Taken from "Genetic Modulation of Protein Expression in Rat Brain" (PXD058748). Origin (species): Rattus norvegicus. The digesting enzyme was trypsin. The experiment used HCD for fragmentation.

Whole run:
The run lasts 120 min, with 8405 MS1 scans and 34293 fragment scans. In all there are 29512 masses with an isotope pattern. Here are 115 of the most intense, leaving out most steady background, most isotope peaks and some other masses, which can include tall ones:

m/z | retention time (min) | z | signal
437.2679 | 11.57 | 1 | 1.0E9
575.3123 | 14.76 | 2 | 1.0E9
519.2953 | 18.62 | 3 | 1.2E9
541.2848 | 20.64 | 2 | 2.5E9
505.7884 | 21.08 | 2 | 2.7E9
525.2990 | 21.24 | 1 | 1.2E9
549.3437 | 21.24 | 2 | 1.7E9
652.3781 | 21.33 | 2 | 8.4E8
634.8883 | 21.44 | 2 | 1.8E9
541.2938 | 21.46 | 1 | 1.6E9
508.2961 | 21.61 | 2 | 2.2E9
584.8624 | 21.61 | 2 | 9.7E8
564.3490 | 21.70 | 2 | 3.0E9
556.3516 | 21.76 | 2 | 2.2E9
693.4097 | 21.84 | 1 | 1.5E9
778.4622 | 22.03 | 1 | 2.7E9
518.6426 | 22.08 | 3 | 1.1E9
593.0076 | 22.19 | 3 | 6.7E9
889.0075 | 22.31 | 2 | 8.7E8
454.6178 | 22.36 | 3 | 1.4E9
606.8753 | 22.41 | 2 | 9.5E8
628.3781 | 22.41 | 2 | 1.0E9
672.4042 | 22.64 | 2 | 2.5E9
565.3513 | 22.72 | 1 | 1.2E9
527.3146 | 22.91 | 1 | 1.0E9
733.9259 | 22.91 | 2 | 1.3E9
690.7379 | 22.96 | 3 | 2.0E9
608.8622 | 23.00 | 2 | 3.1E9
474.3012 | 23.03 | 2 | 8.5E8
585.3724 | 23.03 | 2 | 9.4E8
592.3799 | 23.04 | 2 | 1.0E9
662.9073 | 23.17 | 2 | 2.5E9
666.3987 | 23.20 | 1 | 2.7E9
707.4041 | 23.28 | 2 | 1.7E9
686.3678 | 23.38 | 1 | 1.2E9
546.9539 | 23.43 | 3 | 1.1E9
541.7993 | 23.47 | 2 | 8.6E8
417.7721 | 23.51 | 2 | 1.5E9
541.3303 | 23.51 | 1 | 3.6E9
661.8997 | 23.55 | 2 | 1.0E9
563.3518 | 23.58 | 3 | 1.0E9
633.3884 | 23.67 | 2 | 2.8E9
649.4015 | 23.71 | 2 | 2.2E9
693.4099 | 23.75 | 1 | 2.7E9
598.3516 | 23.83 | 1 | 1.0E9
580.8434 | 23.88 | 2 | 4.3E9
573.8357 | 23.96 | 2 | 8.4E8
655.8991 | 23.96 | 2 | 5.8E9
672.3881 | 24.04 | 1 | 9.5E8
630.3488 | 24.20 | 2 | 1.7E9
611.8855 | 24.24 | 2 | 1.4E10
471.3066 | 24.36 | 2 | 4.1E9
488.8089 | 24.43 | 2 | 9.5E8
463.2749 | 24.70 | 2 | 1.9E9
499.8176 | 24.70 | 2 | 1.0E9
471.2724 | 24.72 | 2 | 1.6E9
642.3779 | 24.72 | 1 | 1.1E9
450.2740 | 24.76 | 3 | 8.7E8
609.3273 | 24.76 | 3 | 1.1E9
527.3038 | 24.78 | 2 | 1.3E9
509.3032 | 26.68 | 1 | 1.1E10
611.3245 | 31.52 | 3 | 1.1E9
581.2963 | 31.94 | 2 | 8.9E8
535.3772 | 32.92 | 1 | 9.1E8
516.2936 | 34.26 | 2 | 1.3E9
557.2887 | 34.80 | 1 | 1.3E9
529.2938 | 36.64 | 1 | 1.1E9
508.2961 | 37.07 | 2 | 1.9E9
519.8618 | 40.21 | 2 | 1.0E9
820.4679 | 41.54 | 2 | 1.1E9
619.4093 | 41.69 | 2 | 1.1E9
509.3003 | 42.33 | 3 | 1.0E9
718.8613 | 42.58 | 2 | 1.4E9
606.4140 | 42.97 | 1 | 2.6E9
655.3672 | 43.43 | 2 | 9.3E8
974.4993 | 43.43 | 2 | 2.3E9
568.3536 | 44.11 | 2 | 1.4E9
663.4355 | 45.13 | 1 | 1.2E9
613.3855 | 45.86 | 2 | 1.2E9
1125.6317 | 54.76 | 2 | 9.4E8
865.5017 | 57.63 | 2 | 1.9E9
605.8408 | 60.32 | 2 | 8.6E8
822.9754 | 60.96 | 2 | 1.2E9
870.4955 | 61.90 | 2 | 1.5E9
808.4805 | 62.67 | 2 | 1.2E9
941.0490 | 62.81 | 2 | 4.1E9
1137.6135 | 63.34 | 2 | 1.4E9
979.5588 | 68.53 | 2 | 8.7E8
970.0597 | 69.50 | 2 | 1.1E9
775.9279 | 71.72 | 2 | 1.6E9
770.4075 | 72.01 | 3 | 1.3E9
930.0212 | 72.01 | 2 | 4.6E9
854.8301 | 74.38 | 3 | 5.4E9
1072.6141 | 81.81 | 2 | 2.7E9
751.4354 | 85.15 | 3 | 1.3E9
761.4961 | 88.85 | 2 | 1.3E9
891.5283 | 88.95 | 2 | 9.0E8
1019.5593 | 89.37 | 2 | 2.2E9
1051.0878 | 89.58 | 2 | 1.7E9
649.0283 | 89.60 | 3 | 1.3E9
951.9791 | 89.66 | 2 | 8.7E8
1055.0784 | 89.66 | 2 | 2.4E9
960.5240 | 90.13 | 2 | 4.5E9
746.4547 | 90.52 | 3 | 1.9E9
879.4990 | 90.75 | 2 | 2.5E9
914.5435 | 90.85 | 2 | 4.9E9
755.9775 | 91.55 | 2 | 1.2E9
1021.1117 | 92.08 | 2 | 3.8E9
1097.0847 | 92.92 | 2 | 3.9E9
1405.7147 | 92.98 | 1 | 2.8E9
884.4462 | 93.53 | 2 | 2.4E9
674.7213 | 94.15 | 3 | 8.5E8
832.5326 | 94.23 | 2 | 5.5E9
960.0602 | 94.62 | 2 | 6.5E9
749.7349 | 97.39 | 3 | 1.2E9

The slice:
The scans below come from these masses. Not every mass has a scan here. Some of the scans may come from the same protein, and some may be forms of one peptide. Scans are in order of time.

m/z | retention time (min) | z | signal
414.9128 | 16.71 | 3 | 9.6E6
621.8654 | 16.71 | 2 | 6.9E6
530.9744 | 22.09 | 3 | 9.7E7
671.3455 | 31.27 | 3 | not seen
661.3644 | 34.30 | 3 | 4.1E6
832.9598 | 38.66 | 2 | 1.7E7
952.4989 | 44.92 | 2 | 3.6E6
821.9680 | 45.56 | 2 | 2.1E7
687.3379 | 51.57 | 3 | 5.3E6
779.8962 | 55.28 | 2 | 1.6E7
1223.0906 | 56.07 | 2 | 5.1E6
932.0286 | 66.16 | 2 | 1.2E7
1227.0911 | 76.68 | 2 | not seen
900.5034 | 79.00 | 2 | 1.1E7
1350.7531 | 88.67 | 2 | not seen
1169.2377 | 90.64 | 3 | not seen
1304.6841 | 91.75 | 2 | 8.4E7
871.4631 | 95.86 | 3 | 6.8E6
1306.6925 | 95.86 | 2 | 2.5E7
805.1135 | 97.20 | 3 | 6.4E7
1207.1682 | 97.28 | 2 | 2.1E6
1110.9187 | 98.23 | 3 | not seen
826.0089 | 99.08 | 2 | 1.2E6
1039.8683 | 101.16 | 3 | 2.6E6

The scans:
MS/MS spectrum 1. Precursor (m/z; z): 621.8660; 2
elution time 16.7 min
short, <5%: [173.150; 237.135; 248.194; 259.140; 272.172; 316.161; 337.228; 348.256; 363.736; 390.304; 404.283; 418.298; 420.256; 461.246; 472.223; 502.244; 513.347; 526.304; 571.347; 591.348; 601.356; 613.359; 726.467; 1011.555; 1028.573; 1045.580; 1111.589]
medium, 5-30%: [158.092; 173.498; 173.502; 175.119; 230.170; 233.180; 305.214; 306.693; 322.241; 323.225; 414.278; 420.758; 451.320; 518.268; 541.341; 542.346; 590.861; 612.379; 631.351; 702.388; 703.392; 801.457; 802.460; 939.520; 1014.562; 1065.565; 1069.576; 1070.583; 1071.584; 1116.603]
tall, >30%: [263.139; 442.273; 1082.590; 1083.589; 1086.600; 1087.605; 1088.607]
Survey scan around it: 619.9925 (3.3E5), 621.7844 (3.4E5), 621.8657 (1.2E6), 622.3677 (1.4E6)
Fragment matches: 175.119 y1 | 461.246 y5 | 518.268 y6 | 631.351 y7 | 702.388 y8 | 801.457 y9 | 442.273 b1 | 541.341 b2 | 612.379 b3 | 420.256 b6^2+ | 158.092 y1-NH3 | 259.140 y2-NH3 | 316.161 y3-NH3 | 414.278 a1 | 513.347 a2 | 305.214 intact tag
Best match: [+304.2071]-HVALGGAGTR (0.99)
Protein: Secretory carrier-associated membrane protein (Scamp3, E9PTW1)

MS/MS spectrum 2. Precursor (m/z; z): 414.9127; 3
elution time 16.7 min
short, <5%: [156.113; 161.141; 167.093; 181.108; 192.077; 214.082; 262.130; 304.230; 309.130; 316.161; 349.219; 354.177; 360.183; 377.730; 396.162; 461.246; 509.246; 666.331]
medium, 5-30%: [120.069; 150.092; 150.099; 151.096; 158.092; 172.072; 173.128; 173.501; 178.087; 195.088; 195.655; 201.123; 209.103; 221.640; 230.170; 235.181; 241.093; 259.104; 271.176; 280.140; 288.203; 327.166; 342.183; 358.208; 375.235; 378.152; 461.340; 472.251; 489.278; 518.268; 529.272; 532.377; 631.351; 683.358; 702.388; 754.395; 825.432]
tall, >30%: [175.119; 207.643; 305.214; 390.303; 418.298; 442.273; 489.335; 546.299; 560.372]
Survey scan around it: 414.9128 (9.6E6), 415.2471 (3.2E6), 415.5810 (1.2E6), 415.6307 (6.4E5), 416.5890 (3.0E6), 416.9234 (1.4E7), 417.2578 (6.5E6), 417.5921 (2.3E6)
Same neutral mass as scan 1, in a different charge state and at about the same time. Shared peaks include that scan's b1, y1, y5, y6, y7 and y8.
Fragment matches: 175.119 y1 | 461.246 y5 | 518.268 y6 | 631.351 y7 | 702.388 y8 | 442.273 b1 | 221.640 b1^2+ | 271.176 b2^2+ | 158.092 y1-NH3 | 316.161 y3-NH3 | 305.214 intact tag
Best match: [+304.2071]-HVALGGAGTR (0.99)
Protein: Secretory carrier-associated membrane protein (Scamp3, E9PTW1)

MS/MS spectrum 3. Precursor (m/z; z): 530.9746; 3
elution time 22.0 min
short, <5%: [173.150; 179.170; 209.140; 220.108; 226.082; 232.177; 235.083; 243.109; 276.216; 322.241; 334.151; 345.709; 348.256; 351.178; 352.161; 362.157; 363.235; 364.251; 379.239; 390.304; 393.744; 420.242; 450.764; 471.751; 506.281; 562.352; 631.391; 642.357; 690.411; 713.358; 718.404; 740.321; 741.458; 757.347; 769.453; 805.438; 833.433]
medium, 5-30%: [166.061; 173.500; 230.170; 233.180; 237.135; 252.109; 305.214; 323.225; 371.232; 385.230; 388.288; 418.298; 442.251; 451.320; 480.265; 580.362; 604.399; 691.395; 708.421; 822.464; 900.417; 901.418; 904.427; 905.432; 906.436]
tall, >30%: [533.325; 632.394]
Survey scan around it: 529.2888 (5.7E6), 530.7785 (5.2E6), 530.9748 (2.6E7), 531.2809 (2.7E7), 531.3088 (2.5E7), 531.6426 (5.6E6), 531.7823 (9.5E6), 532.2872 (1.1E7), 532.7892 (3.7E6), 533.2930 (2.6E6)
Fragment matches: 451.320 y1 | 580.362 y2 | 708.421 y3 | 822.464 y4 | 480.265 y5^2+ | 418.298 b1 | 533.325 b2 | 632.394 b3 | 769.453 b4 | 385.230 b4^2+ | 442.251 b5^2+ | 506.281 b6^2+ | 562.352 y2-H2O | 690.411 y3-H2O | 691.395 y3-NH3 | 345.709 y3-H2O^2+ | 805.438 y4-NH3 | 471.751 y5-NH3^2+ | 390.304 a1 | 604.399 a3 | 741.458 a4 | 209.140 internal VH-CO | 237.135 internal VH | 243.109 internal NQ | 252.109 internal HN | 351.178 internal VHN | 352.161 internal DVH | 305.214 intact tag
Best match: [+304.2071]-LDVHNQEK[+304.2071] (0.99)
Protein: Farnesyl pyrophosphate synthase (Fdps, P05369)

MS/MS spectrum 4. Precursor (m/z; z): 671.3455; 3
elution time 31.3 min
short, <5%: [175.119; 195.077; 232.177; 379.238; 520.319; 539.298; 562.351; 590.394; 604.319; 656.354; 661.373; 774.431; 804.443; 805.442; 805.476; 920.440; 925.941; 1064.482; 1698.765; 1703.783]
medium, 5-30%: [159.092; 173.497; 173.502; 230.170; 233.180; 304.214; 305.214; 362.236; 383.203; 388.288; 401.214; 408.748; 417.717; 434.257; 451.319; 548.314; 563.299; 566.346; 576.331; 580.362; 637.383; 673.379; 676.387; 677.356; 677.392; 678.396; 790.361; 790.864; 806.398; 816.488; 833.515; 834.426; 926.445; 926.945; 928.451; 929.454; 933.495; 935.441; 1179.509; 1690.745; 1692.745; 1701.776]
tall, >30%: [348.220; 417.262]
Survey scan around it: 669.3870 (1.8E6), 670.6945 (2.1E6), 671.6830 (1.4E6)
Fragment matches: 451.319 y1 | 304.214 y2^2+ | 833.515 y4 | 417.262 y4^2+ | 539.298 y6^2+ | 362.236 b1 | 548.314 b2 | 677.356 b3 | 806.398 b4 | 935.441 b5 | 1064.482 b6 | 1179.509 b7 | 590.394 y2-NH3 | 816.488 y4-NH3 | 408.748 y4-NH3^2+ | 520.319 a2 | 383.203 internal PER | 159.092 Imm-W | 305.214 intact tag
Best match: [+304.2071]-GWEEEEDPERK[+304.2071] (0.99)
Protein: U4/U6.U5 tri-snRNP-associated protein 1 (Sart1, Q5XIW8)

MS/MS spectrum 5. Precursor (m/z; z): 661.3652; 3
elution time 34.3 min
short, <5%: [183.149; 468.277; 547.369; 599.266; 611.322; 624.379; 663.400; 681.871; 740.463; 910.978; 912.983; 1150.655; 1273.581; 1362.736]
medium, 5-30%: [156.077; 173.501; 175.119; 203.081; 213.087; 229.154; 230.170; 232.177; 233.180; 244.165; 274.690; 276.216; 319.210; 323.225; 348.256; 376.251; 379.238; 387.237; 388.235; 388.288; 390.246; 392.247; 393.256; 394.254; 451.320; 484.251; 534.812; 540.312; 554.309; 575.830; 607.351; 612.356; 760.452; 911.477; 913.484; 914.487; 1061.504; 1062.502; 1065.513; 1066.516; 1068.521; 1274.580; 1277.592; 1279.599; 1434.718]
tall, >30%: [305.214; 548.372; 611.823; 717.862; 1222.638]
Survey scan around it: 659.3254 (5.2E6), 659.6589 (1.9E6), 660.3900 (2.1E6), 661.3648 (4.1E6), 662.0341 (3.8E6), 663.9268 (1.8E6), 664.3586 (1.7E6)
Fragment matches: 451.320 y1 | 548.372 y2 | 274.690 y2^2+ | 663.400 y3 | 760.452 y4 | 468.277 b1 | 624.379 b2 | 554.309 b7^2+ | 1222.638 b8 | 611.823 b8^2+ | 1434.718 b10 | 717.862 b10^2+ | 607.351 b2-NH3 | 213.087 internal DP | 599.266 internal PLGSED | 305.214 intact tag
Best match: [+304.2071]-YRPLGSEDPDPK[+304.2071] (0.99)
Protein: Receptor-type tyrosine-protein phosphatase S (Ptprs, Q64605)

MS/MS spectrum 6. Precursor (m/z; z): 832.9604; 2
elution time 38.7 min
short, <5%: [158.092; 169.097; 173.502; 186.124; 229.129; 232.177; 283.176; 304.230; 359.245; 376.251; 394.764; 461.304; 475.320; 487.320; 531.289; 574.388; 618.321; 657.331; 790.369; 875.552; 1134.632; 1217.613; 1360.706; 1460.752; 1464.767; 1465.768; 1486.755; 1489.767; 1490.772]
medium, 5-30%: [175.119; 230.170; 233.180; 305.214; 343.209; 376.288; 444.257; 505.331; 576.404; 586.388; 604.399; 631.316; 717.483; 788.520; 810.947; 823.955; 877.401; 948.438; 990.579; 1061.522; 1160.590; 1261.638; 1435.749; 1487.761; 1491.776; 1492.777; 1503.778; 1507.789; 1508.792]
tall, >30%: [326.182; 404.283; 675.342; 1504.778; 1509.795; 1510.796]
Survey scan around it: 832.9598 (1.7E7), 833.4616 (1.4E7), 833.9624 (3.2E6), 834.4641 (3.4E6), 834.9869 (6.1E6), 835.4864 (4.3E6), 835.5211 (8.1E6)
Fragment matches: 175.119 y1 | 343.209 y3 | 444.257 y4 | 531.289 y5 | 618.321 y6 | 675.342 y7 | 790.369 y8 | 877.401 y9 | 948.438 y10 | 1061.522 y11 | 1160.590 y12 | 1261.638 y13 | 404.283 b1 | 505.331 b2 | 604.399 b3 | 717.483 b4 | 788.520 b5 | 875.552 b6 | 990.579 b7 | 1134.632 b9 | 158.092 y1-NH3 | 229.129 y2-NH3 | 326.182 y3-NH3 | 657.331 y7-H2O | 487.320 b2-H2O | 586.388 b3-H2O | 376.288 a1 | 576.404 a3 | 823.955 precursor-H2O^2+ | 169.097 internal PA | 305.214 intact tag
Best match: [+304.2071]-VTVLASDGSSTPAR (0.99)
Protein: Protocadherin 9 (Pcdh9, A0A8I5ZK96)

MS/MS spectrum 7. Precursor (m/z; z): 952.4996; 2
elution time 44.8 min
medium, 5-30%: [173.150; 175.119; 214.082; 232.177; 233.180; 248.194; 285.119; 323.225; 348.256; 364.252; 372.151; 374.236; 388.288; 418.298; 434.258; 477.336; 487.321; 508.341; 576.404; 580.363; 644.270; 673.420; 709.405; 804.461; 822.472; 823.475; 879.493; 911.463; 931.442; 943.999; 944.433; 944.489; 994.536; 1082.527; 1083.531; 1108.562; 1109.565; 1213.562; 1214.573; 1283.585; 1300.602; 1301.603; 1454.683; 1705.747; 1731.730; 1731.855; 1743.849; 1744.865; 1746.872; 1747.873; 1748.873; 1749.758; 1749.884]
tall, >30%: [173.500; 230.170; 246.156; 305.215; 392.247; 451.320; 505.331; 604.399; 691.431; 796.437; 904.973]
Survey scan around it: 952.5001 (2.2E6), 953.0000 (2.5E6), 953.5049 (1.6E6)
Fragment matches: 451.320 y1 | 580.363 y2 | 709.405 y3 | 796.437 y4 | 911.463 y5 | 1082.527 y7 | 1213.562 y8 | 1300.602 y9 | 392.247 b1 | 505.331 b2 | 604.399 b3 | 691.431 b4 | 822.472 b5 | 879.493 b6 | 1108.562 b8 | 1283.585 y9-NH3 | 487.321 b2-H2O | 673.420 b4-H2O | 804.461 b5-H2O | 364.252 a1 | 477.336 a2 | 576.404 a3 | 305.215 intact tag | 1214.573 y8 13C
Best match: [+304.2071]-SLVSMGNDSEEK[+304.2071] (0.99)
Protein: Zinc finger ZZ-type and EF-hand domain containing 1 (Zzef1, D3ZG78)

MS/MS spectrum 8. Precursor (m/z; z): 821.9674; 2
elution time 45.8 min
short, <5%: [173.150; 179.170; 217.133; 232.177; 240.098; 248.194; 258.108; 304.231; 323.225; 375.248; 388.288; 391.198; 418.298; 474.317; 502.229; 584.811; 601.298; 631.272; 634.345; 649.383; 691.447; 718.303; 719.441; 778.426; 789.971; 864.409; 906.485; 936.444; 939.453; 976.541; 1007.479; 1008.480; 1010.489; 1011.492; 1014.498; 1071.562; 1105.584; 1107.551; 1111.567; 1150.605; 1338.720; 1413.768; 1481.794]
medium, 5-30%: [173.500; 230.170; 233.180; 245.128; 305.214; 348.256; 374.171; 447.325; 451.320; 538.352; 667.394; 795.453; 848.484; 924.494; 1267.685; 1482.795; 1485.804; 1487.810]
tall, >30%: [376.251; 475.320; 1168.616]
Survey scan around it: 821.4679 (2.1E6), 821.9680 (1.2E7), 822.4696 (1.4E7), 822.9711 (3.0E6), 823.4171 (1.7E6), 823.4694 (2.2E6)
Fragment matches: 451.320 y1 | 538.352 y2 | 667.394 y3 | 795.453 y4 | 924.494 y5 | 1071.562 y6 | 1168.616 y7 | 584.811 y7^2+ | 1267.685 y8 | 634.345 y8^2+ | 376.251 b1 | 475.320 b2 | 719.441 b4 | 848.484 b5 | 976.541 b6 | 1105.584 b7 | 649.383 y3-H2O | 778.426 y4-NH3 | 906.485 y5-H2O | 1150.605 y7-H2O | 348.256 a1 | 447.325 a2 | 691.447 a4 | 217.133 internal PF-CO | 240.098 internal EQ-H2O | 245.128 internal PF | 258.108 internal EQ | 374.171 internal PFE | 502.229 internal PFEQ | 631.272 internal PFEQE | 718.303 internal PFEQES | 305.214 intact tag
Best match: [+304.2071]-AVPFEQESK[+304.2071] (0.99)
Protein: Metabotropic glutamate receptor 2 (Grm2, P31421)

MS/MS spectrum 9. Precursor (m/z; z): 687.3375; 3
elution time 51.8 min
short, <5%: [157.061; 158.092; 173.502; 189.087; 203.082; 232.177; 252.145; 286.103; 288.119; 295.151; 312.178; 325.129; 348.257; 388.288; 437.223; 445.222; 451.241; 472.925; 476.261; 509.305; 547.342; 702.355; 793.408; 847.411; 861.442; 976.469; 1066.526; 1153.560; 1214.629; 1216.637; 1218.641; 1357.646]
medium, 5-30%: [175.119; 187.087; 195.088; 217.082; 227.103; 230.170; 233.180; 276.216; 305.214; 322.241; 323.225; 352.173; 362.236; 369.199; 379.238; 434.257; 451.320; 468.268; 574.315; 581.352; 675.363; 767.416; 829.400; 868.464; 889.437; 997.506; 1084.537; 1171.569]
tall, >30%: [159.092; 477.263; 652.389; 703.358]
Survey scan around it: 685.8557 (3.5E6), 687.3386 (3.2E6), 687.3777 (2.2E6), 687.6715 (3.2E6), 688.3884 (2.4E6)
Fragment matches: 175.119 y1 | 312.178 y2 | 369.199 y3 | 468.268 y4 | 581.352 y5 | 652.389 y6 | 767.416 y7 | 868.464 y8 | 997.506 y9 | 1084.537 y10 | 1171.569 y11 | 1357.646 y12 | 362.236 b1 | 477.263 b2 | 574.315 b3 | 703.358 b4 | 889.437 b5 | 976.469 b6 | 158.092 y1-NH3 | 295.151 y2-NH3 | 352.173 y3-NH3 | 451.241 y4-NH3 | 1066.526 y10-H2O | 1153.560 y11-H2O | 675.363 a4 | 861.442 a5 | 189.087 internal SE-CO | 195.088 internal GH | 217.082 internal SE | 227.103 internal PE | 288.119 internal TDA | 159.092 Imm-W | 305.214 intact tag
Best match: [+304.2071]-GDPEWSSETDALVGHR (0.99)
Protein: RCG48101, isoform CRA_b (Tmem179b, A6HZT7)

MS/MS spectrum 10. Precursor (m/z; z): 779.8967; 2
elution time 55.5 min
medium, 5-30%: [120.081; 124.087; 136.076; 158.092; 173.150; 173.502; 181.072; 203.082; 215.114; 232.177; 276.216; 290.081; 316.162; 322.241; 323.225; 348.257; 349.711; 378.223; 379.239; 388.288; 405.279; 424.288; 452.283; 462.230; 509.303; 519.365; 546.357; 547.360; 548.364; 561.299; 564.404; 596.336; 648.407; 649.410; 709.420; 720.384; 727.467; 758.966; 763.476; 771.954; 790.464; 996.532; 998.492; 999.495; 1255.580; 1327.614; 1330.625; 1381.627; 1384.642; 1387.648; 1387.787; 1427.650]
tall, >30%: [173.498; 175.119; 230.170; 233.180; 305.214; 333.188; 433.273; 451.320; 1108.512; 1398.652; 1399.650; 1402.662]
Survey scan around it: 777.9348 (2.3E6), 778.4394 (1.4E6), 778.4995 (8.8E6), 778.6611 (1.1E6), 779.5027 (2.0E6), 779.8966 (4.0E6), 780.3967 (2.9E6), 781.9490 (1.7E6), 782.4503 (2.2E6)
Fragment matches: 175.119 y1 | 333.188 y3 | 462.230 y4 | 561.299 y5 | 452.283 b1 | 509.303 b2 | 596.336 b3 | 709.420 b4 | 998.492 b6 | 158.092 y1-NH3 | 215.114 y2-NH3 | 316.162 y3-NH3 | 424.288 a1 | 120.081 Imm-F | 305.214 intact tag
Best match: [+304.2071]-FGSLC[+57.0215]EVETGR (0.99)
Protein: Agrin (Agrn, P25304)

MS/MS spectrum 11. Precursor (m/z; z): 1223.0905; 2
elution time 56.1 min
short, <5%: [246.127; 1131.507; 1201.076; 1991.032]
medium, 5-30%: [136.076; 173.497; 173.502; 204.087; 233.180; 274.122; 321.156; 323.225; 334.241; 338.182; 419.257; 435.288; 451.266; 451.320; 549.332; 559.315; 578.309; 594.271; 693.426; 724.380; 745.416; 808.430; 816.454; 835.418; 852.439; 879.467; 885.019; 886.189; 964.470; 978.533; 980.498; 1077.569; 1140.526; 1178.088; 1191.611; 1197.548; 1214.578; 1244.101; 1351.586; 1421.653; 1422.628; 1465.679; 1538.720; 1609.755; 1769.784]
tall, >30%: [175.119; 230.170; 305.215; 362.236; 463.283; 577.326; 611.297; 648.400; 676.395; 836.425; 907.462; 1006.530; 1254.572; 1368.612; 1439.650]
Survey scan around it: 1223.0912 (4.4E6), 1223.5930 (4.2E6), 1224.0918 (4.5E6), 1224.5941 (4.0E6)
Fragment matches: 175.119 y1 | 338.182 y2 | 451.266 y3 | 611.297 y4 | 724.380 y5 | 852.439 y6 | 980.498 y7 | 1140.526 y8 | 1197.548 y9 | 1254.572 y10 | 1368.612 y11 | 1439.650 y12 | 1538.720 y13 | 1609.755 y14 | 1769.784 y15 | 362.236 b1 | 463.283 b2 | 577.326 b3 | 676.395 b4 | 836.425 b5 | 907.462 b6 | 1006.530 b7 | 1077.569 b8 | 1191.611 b9 | 1465.679 b12 | 321.156 y2-NH3 | 594.271 y4-NH3 | 835.418 y6-NH3 | 1351.586 y11-NH3 | 1422.628 y12-NH3 | 559.315 b3-H2O | 334.241 a1 | 435.288 a2 | 549.332 a3 | 648.400 a4 | 808.430 a5 | 879.467 a6 | 978.533 a7 | 1214.578 precursor-NH3^2+ | 246.127 internal LC[+57.0215]-CO | 274.122 internal LC[+57.0215] | 136.076 Imm-Y | 305.215 intact tag
Best match: [+304.2071]-GTNVC[+57.0215]AVANGGC[+57.0215]QQLC[+57.0215]LYR (0.99)
Protein: Prolow-density lipoprotein receptor-related protein 1 (Lrp1, G3V928)

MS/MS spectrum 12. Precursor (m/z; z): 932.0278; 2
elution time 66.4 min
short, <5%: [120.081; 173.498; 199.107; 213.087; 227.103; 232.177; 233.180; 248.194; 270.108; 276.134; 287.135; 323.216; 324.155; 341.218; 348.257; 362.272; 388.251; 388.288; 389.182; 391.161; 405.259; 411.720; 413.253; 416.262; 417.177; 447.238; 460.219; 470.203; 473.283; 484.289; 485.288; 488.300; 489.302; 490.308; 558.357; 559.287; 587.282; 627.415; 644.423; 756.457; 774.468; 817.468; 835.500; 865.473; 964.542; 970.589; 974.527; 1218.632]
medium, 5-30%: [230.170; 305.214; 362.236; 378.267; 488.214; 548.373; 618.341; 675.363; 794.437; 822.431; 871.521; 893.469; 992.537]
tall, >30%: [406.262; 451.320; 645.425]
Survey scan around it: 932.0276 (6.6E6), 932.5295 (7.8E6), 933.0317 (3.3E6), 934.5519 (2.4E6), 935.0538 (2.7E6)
Fragment matches: 451.320 y1 | 548.373 y2 | 645.425 y3 | 774.468 y4 | 871.521 y5 | 970.589 y6 | 406.262 b1 | 618.341 b3 | 675.363 b4 | 822.431 b5 | 893.469 b6 | 992.537 b7 | 1218.632 b9 | 627.415 y3-H2O | 756.457 y4-H2O | 974.527 b7-H2O | 378.267 a1 | 794.437 a5 | 865.473 a6 | 964.542 a7 | 199.107 internal PE-CO | 213.087 internal PD | 227.103 internal PE | 270.108 internal PDG | 276.134 internal GFA | 324.155 internal PEP | 391.161 internal DGFA | 417.177 internal PDGF | 488.214 internal PDGFA | 587.282 internal PDGFAV | 120.081 Imm-F | 305.214 intact tag
Best match: [+304.2071]-TPDGFAVPEPPK[+304.2071] (0.99)
Protein: ATP-dependent RNA helicase DDX42 (Ddx42, A0A8I5ZLP6)

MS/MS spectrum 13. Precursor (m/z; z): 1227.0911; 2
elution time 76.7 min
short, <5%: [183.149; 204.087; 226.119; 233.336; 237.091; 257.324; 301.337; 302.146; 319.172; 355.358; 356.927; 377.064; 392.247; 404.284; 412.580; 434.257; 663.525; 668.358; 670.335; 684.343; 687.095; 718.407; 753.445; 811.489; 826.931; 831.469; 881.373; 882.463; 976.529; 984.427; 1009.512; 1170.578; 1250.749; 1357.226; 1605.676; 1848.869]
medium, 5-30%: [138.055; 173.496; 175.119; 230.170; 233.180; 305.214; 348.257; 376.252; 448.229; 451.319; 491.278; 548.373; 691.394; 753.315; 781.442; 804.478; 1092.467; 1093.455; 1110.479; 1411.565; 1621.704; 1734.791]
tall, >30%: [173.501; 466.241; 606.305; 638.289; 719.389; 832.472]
Fragment matches: 175.119 y1 | 319.172 y3 | 466.241 y4 | 638.289 y6 | 753.315 y7 | 881.373 y8 | 1110.479 y10 | 1411.565 y13 | 1621.704 y15 | 1734.791 y16 | 376.252 b1 | 491.278 b2 | 606.305 b3 | 719.389 b4 | 832.472 b5 | 302.146 y3-NH3 | 448.229 y4-H2O | 1092.467 y10-H2O | 1093.455 y10-NH3 | 348.257 a1 | 691.394 a4 | 804.478 a5 | 305.214 intact tag
Best match: [+304.2071]-ADDLLPLGEDQTQDGDFGSR (0.99)
Protein: U4/U6.U5 tri-snRNP-associated protein 1 (Sart1, Q5XIW8)

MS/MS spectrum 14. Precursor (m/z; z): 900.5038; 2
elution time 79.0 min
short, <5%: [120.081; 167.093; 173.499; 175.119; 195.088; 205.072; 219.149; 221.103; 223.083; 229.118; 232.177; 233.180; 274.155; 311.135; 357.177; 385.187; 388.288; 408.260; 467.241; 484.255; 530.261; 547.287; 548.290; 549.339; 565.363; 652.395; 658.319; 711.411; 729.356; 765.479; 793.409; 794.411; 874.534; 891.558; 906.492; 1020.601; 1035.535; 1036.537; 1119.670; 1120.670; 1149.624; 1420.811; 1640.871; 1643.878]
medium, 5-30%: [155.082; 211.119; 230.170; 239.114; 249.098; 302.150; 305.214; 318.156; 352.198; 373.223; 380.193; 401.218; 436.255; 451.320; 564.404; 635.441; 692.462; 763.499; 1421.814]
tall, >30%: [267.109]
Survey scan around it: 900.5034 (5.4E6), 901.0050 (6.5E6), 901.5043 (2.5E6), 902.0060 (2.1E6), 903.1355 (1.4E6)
Fragment matches: 451.320 y1 | 565.363 y2 | 652.395 y3 | 765.479 y4 | 436.255 b1 | 549.339 b2 | 793.409 b4 | 906.492 b5 | 1035.535 b6 | 408.260 a1 | 305.214 intact tag | 794.411 b4 13C
Best match: [+304.2071]-MIEDLELSNK[+304.2071] (0.90)
Protein: ATP-binding cassette sub-family A member 2 (Abca2, Q9ESR9)

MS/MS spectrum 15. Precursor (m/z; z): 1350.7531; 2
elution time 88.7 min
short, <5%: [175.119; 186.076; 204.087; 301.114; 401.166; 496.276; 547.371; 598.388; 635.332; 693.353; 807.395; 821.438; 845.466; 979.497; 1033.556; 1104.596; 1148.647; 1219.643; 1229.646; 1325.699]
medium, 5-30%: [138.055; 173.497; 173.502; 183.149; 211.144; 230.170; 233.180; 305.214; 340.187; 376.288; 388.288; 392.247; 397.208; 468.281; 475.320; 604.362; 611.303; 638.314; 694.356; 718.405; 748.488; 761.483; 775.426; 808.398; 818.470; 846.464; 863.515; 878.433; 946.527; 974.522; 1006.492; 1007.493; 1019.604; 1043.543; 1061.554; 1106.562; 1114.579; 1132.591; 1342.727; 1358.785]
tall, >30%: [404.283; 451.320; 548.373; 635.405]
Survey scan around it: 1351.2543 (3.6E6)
Fragment matches: 451.320 y1 | 548.373 y2 | 635.405 y3 | 748.488 y4 | 863.515 y5 | 1019.604 y7 | 1148.647 y8 | 1358.785 y10 | 404.283 b1 | 475.320 b2 | 604.362 b3 | 718.405 b4 | 775.426 b5 | 846.464 b6 | 974.522 b7 | 1061.554 b8 | 1132.591 b9 | 1229.646 b10 | 1342.727 b11 | 1104.596 y19-H2O^2+ | 1043.543 b8-H2O | 1114.579 b9-H2O | 1325.699 b11-NH3 | 376.288 a1 | 818.470 a6 | 946.527 a7 | 1033.556 a8 | 183.149 internal PL-CO | 211.144 internal PL | 301.114 internal ENG | 340.187 internal PLE | 397.208 internal PLEG | 401.166 internal EGVD | 496.276 internal PLEGV | 611.303 internal PLEGVD | 305.214 intact tag
Best match: [+304.2071]-VAENGAQSAPLPLEGVDISPK[+304.2071] (0.99)
Protein: Peptidyl-prolyl cis-trans isomerase FKBP4 (Fkbp4, Q9QVC8)

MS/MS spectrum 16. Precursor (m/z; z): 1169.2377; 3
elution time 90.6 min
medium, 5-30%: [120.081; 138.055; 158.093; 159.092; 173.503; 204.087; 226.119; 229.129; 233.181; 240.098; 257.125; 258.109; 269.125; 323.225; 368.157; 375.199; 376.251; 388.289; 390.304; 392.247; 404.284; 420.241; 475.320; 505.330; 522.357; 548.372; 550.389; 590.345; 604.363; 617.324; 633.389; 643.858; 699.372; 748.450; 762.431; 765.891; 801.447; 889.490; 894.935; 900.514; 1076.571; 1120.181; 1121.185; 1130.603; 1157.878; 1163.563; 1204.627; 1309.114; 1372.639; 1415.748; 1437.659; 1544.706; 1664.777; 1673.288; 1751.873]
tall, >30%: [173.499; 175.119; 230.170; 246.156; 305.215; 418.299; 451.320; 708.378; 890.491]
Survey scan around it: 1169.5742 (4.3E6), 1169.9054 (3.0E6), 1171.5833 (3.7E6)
Fragment matches: 175.119 y1 | 246.156 y2 | 375.199 y3 | 617.324 y5 | 801.447 y7 | 900.514 y8 | 1130.603 y10 | 643.858 y11^2+ | 1415.748 y12 | 708.378 y12^2+ | 765.891 y13^2+ | 894.935 y15^2+ | 1372.639 y22^2+ | 1544.706 y25^2+ | 418.299 b1 | 505.330 b2 | 633.389 b3 | 762.431 b4 | 890.491 b5 | 1076.571 b6 | 1204.627 b7 | 158.093 y1-NH3 | 229.129 y2-NH3 | 699.372 y12-H2O^2+ | 390.304 a1 | 1163.563 precursor-NH3^3+ | 240.098 internal QE-H2O | 257.125 internal QQ | 258.109 internal QE | 159.092 Imm-W | 305.215 intact tag
Best match: [+304.2071]-LSQEQWQQQQEEEDERETVALLEEAR (0.99)
Protein: Splicing factor YJU2 (Yju2, A2VD11)

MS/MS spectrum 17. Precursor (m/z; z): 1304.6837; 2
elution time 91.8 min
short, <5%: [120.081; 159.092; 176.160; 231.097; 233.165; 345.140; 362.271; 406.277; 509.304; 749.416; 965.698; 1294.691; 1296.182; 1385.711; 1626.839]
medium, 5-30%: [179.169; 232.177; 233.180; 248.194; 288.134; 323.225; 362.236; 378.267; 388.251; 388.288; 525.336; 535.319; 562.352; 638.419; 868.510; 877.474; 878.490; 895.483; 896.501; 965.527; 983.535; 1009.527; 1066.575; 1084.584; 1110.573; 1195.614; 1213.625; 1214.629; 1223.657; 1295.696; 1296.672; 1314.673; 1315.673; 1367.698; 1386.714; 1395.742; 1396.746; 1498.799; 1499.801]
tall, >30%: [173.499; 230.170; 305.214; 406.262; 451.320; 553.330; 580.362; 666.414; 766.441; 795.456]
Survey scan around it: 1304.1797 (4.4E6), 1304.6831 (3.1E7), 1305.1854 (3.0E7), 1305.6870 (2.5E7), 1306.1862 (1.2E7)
Fragment matches: 451.320 y1 | 580.362 y2 | 766.441 y3 | 895.483 y4 | 1009.527 y5 | 1110.573 y6 | 1223.657 y7 | 1294.691 y8 | 1395.742 y9 | 406.262 b1 | 553.330 b2 | 666.414 b3 | 795.456 b4 | 896.501 b5 | 983.535 b6 | 1084.584 b7 | 1213.625 b8 | 1314.673 b9 | 1385.711 b10 | 1498.799 b11 | 562.352 y2-H2O | 749.416 y3-NH3 | 877.474 y4-H2O | 535.319 b2-H2O | 878.490 b5-H2O | 965.527 b6-H2O | 1066.575 b7-H2O | 1195.614 b8-H2O | 1296.672 b9-H2O | 1367.698 b10-H2O | 378.267 a1 | 525.336 a2 | 638.419 a3 | 868.510 a5 | 1296.182 precursor-NH3^2+ | 231.097 internal ET | 345.140 internal TNE | 120.081 Imm-F | 159.092 Imm-W | 305.214 intact tag | 1214.629 b8 13C | 1295.696 y8 13C | 1315.673 b9 13C | 1396.746 y9 13C | 1499.801 b11 13C
Best match: [+304.2071]-TFLETSTETALTNEWEK[+304.2071] (0.99)
Protein: Erythrocyte membrane protein band 4.1-like 3 (Epb41l3, A6KF70)

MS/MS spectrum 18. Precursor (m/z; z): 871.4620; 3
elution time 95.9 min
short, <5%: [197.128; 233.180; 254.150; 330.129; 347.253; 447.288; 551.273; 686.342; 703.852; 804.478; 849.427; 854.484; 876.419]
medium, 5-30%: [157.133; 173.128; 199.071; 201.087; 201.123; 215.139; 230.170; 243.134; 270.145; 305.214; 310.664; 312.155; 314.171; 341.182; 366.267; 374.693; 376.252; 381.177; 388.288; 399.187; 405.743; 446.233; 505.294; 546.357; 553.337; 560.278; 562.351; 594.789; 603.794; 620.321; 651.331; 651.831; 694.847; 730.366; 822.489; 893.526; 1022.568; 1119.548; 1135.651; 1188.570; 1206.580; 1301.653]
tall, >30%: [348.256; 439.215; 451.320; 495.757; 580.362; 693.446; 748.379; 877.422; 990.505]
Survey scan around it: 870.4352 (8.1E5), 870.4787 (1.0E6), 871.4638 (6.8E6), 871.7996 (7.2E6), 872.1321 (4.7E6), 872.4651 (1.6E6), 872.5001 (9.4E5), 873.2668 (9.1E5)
Fragment matches: 451.320 y1 | 580.362 y2 | 693.446 y3 | 822.489 y4 | 893.526 y5 | 1022.568 y6 | 1135.651 y7 | 376.252 b1 | 505.294 b2 | 620.321 b3 | 748.379 b4 | 877.422 b5 | 990.505 b6 | 1119.548 b7 | 1206.580 b8 | 562.351 y2-H2O | 804.478 y4-H2O | 730.366 b4-H2O | 1188.570 b8-H2O | 1301.653 b9-H2O | 348.256 a1 | 849.427 a5 | 173.128 internal SL-CO | 201.087 internal EA | 201.123 internal SL | 215.139 internal EL-CO | 243.134 internal EL | 314.171 internal AIE | 330.129 internal EAE | 305.214 intact tag
Best match: [+304.2071]-AEDQELESLSAIEAELEK[+304.2071] (0.99)
Protein: Chromogranin-A (Chga, P10354)

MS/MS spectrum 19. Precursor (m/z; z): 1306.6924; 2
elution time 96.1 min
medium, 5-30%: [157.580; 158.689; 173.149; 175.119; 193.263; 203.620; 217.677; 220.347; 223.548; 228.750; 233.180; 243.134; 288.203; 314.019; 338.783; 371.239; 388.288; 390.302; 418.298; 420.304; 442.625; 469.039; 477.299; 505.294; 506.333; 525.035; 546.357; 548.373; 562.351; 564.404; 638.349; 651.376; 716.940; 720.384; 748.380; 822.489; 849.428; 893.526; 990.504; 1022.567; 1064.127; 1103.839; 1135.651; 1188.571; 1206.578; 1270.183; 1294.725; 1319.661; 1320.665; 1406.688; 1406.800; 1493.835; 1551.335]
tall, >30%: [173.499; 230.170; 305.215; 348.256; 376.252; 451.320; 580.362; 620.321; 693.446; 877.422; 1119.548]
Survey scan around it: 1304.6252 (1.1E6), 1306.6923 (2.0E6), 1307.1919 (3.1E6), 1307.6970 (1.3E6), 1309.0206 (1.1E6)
The same neutral mass as scan 18, in a different charge state and at about the same time. The peaks in common include that scan's b8, y1, y2, y3, y4, y5, y6 and y7.
Fragment matches: 451.320 y1 | 580.362 y2 | 693.446 y3 | 822.489 y4 | 893.526 y5 | 1022.567 y6 | 1135.651 y7 | 1406.800 y10 | 1493.835 y11 | 376.252 b1 | 505.294 b2 | 620.321 b3 | 748.380 b4 | 877.422 b5 | 990.504 b6 | 1119.548 b7 | 1206.578 b8 | 1319.661 b9 | 1406.688 b10 | 562.351 y2-H2O | 1188.571 b8-H2O | 348.256 a1 | 477.299 a2 | 720.384 a4 | 849.428 a5 | 243.134 internal EL | 305.215 intact tag | 1320.665 b9 13C
Best match: [+304.2071]-AEDQELESLSAIEAELEK[+304.2071] (0.99)
Protein: Chromogranin-A (Chga, P10354)

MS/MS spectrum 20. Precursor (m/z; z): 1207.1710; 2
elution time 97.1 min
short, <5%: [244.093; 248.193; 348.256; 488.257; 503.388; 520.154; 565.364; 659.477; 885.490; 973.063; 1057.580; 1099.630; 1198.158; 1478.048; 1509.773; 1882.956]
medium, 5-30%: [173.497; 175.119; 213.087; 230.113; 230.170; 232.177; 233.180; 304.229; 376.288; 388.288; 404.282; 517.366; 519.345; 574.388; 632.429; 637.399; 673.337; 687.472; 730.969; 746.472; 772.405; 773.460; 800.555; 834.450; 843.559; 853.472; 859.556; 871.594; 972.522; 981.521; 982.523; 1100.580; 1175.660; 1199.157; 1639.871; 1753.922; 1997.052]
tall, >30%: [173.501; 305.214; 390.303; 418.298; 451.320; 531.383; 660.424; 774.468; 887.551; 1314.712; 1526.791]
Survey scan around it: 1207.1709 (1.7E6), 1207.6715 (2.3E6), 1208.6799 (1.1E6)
Fragment matches: 175.119 y1 | 488.257 y4 | 673.337 y6 | 772.405 y7 | 885.490 y8 | 972.522 y9 | 1100.580 y10 | 1314.712 y12 | 1526.791 y14 | 1639.871 y15 | 1753.922 y16 | 1882.956 y17 | 418.298 b1 | 531.383 b2 | 660.424 b3 | 774.468 b4 | 887.551 b5 | 1099.630 b7 | 1509.773 y14-NH3 | 390.303 a1 | 503.388 a2 | 632.429 a3 | 746.472 a4 | 859.556 a5 | 1198.158 precursor-H2O^2+ | 213.087 internal PD | 244.093 internal EN | 305.214 intact tag
Best match: [+304.2071]-LLENIPDTLQSLVGQQNAR (0.99)
Protein: Sorting nexin 25 (Snx25, A0A8I5ZS17)

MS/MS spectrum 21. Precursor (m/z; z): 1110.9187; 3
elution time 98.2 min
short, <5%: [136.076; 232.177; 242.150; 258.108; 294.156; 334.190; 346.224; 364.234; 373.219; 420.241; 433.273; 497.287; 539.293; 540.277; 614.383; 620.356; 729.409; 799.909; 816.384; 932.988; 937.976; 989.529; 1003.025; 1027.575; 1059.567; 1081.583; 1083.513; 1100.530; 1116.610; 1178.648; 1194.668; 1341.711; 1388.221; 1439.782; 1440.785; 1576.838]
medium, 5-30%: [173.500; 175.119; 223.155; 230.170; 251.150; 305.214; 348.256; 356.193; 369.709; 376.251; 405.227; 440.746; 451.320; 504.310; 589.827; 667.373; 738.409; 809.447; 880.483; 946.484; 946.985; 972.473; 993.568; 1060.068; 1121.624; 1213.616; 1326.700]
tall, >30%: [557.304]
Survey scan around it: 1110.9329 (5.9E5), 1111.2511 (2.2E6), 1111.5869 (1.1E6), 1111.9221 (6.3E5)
Fragment matches: 175.119 y1 | 373.219 y3 | 557.304 y5 | 816.384 y8 | 972.473 y10 | 1100.530 y11 | 1213.616 y12 | 1326.700 y13 | 1439.782 y14 | 1576.838 y15 | 376.251 b1 | 433.273 b2 | 504.310 b3 | 667.373 b4 | 738.409 b5 | 809.447 b6 | 880.483 b7 | 993.568 b8 | 1121.624 b9 | 1178.648 b10 | 1341.711 b11 | 946.484 b16^2+ | 1003.025 b17^2+ | 1059.567 b18^2+ | 356.193 y3-NH3 | 539.293 y5-H2O | 540.277 y5-NH3 | 1083.513 y11-NH3 | 937.976 b16-NH3^2+ | 348.256 a1 | 223.155 internal HI-CO | 242.150 internal LQ | 251.150 internal HI | 258.108 internal QE | 294.156 internal GVH | 364.234 internal HIL | 136.076 Imm-Y | 305.214 intact tag | 946.985 b16^2+ 13C | 1060.068 b18^2+ 13C | 1440.785 y14 13C
Best match: [+304.2071]-AGAYAAALQGYQEGVHILLQGVSGDPSPTR (0.99)
Protein: Sorting nexin-15 (Snx15, Q4V896)
Further peaks fit a co-eluting peptide: [+304.2071]-DSIFSNLIGQLDYK[+304.2071], 2+, precursor 1111.12. Ions: 451.320 y1 | 614.383 y2 | 620.356 b3 | 729.409 y3 | 1027.575 y6 | 1081.583 b7 | 1194.668 b8

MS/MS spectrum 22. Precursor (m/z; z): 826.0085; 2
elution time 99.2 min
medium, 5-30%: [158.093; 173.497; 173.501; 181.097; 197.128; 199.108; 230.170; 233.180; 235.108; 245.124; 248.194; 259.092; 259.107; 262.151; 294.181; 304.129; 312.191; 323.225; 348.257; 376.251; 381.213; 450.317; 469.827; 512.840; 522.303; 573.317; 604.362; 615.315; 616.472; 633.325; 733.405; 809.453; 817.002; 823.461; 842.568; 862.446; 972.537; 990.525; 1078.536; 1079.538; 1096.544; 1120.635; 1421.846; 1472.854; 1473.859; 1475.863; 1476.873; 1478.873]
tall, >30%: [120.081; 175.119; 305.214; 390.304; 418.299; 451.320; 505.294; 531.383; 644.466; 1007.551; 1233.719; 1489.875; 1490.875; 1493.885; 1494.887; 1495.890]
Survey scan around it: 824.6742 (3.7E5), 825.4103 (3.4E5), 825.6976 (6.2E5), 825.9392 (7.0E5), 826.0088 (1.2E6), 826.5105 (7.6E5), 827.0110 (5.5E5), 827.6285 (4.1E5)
Fragment matches: 175.119 y1 | 262.151 y2 | 522.303 y4 | 809.453 y7 | 1007.551 y9 | 1120.635 y10 | 1233.719 y11 | 418.299 b1 | 531.383 b2 | 644.466 b3 | 842.568 b5 | 158.093 y1-NH3 | 245.124 y2-NH3 | 990.525 y9-NH3 | 390.304 a1 | 616.472 a3 | 817.002 precursor-H2O^2+ | 181.097 internal PT-H2O | 199.108 internal PT | 235.108 internal SF | 294.181 internal LPT-H2O | 312.191 internal LPT | 633.325 internal PTLSSF | 120.081 Imm-F | 305.214 intact tag
Best match: [+304.2071]-ILLPTLSSFISR (0.99)
Protein: Guided entry of tail-anchored proteins factor 1 (Get1, Q6P6S5)

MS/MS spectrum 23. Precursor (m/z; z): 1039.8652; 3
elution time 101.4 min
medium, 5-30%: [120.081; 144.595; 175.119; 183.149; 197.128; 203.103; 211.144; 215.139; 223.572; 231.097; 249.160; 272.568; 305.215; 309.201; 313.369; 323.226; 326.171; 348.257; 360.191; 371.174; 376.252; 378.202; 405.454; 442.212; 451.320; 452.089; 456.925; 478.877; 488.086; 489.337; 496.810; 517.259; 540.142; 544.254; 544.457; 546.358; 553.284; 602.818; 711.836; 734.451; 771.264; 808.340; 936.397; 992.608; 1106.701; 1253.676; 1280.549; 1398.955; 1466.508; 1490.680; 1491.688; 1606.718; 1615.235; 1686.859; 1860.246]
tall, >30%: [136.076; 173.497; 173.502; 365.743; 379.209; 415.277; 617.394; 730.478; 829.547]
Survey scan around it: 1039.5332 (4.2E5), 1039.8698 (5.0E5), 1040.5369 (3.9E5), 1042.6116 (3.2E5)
Fragment matches: 175.119 y1 | 379.209 y3 | 376.252 b1 | 489.337 b2 | 546.358 b3 | 617.394 b4 | 730.478 b5 | 829.547 b6 | 992.608 b7 | 808.340 y7-CH4SO | 936.397 y8-CH4SO | 1280.549 y11-CH4SO | 1490.680 y13-CH4SO | 348.257 a1 | 183.149 internal PI-CO | 197.128 internal IT-H2O | 203.103 internal TE-CO | 211.144 internal PI | 215.139 internal IT | 231.097 internal TE | 326.171 internal IDP | 360.191 internal YIT-H2O | 371.174 internal PIC[+57.0215] | 378.202 internal YIT | 442.212 internal PIC[+57.0215]A | 120.081 Imm-F | 136.076 Imm-Y | 305.215 intact tag | 1491.688 y13-CH4SO 13C
Best match: [+304.2071]-ALGAIVYITEIDPIC[+57.0215]ALQAC[+57.0215]M[+15.9949]DGFR (0.90)
Protein: Adenosylhomocysteinase-like 1 (Ahcyl1, A0A8L2UQN5)

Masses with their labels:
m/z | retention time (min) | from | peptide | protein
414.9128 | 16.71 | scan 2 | [+304.2071]-HVALGGAGTR | Scamp3
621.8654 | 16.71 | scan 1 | [+304.2071]-HVALGGAGTR | Scamp3
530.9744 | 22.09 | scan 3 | [+304.2071]-LDVHNQEK[+304.2071] | Fdps
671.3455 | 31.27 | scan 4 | [+304.2071]-GWEEEEDPERK[+304.2071] | Sart1
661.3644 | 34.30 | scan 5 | [+304.2071]-YRPLGSEDPDPK[+304.2071] | Ptprs
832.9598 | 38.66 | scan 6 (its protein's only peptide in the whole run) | [+304.2071]-VTVLASDGSSTPAR | Pcdh9 (rests on one peptide)
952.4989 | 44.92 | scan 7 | [+304.2071]-SLVSMGNDSEEK[+304.2071] | Zzef1
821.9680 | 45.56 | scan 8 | [+304.2071]-AVPFEQESK[+304.2071] | Grm2
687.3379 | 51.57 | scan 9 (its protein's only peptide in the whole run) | [+304.2071]-GDPEWSSETDALVGHR | Tmem179b (rests on one peptide)
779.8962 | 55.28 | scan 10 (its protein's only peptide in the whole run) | [+304.2071]-FGSLC[+57.0215]EVETGR | Agrn (rests on one peptide)
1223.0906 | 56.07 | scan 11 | [+304.2071]-GTNVC[+57.0215]AVANGGC[+57.0215]QQLC[+57.0215]LYR | Lrp1
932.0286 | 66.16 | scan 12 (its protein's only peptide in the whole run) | [+304.2071]-TPDGFAVPEPPK[+304.2071] | Ddx42 (rests on one peptide)
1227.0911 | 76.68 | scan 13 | [+304.2071]-ADDLLPLGEDQTQDGDFGSR | Sart1
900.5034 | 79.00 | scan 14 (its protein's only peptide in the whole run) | [+304.2071]-MIEDLELSNK[+304.2071] | Abca2 (rests on one peptide)
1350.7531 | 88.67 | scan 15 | [+304.2071]-VAENGAQSAPLPLEGVDISPK[+304.2071] | Fkbp4
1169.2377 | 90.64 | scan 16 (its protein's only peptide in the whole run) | [+304.2071]-LSQEQWQQQQEEEDERETVALLEEAR | Yju2 (rests on one peptide)
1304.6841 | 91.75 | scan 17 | [+304.2071]-TFLETSTETALTNEWEK[+304.2071] | Epb41l3
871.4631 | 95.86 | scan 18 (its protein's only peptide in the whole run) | [+304.2071]-AEDQELESLSAIEAELEK[+304.2071] | Chga (rests on one peptide)
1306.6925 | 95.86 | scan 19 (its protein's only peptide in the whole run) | [+304.2071]-AEDQELESLSAIEAELEK[+304.2071] | Chga (rests on one peptide)
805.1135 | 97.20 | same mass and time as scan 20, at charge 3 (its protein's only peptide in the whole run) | [+304.2071]-LLENIPDTLQSLVGQQNAR | Snx25 (rests on one peptide)
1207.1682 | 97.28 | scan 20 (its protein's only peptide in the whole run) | [+304.2071]-LLENIPDTLQSLVGQQNAR | Snx25 (rests on one peptide)
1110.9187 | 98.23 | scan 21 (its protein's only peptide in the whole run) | [+304.2071]-AGAYAAALQGYQEGVHILLQGVSGDPSPTR | Snx15 (rests on one peptide)
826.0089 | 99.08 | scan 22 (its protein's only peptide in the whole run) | [+304.2071]-ILLPTLSSFISR | Get1 (rests on one peptide)
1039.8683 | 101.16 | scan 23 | [+304.2071]-ALGAIVYITEIDPIC[+57.0215]ALQAC[+57.0215]M[+15.9949]DGFR | Ahcyl1

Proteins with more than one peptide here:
- Scans 4 and 13: 2 peptides of U4/U6.U5 tri-snRNP-associated protein 1 (Sart1, Q5XIW8). These scans cover residues 420-439 and 544-554 of its 806 residues.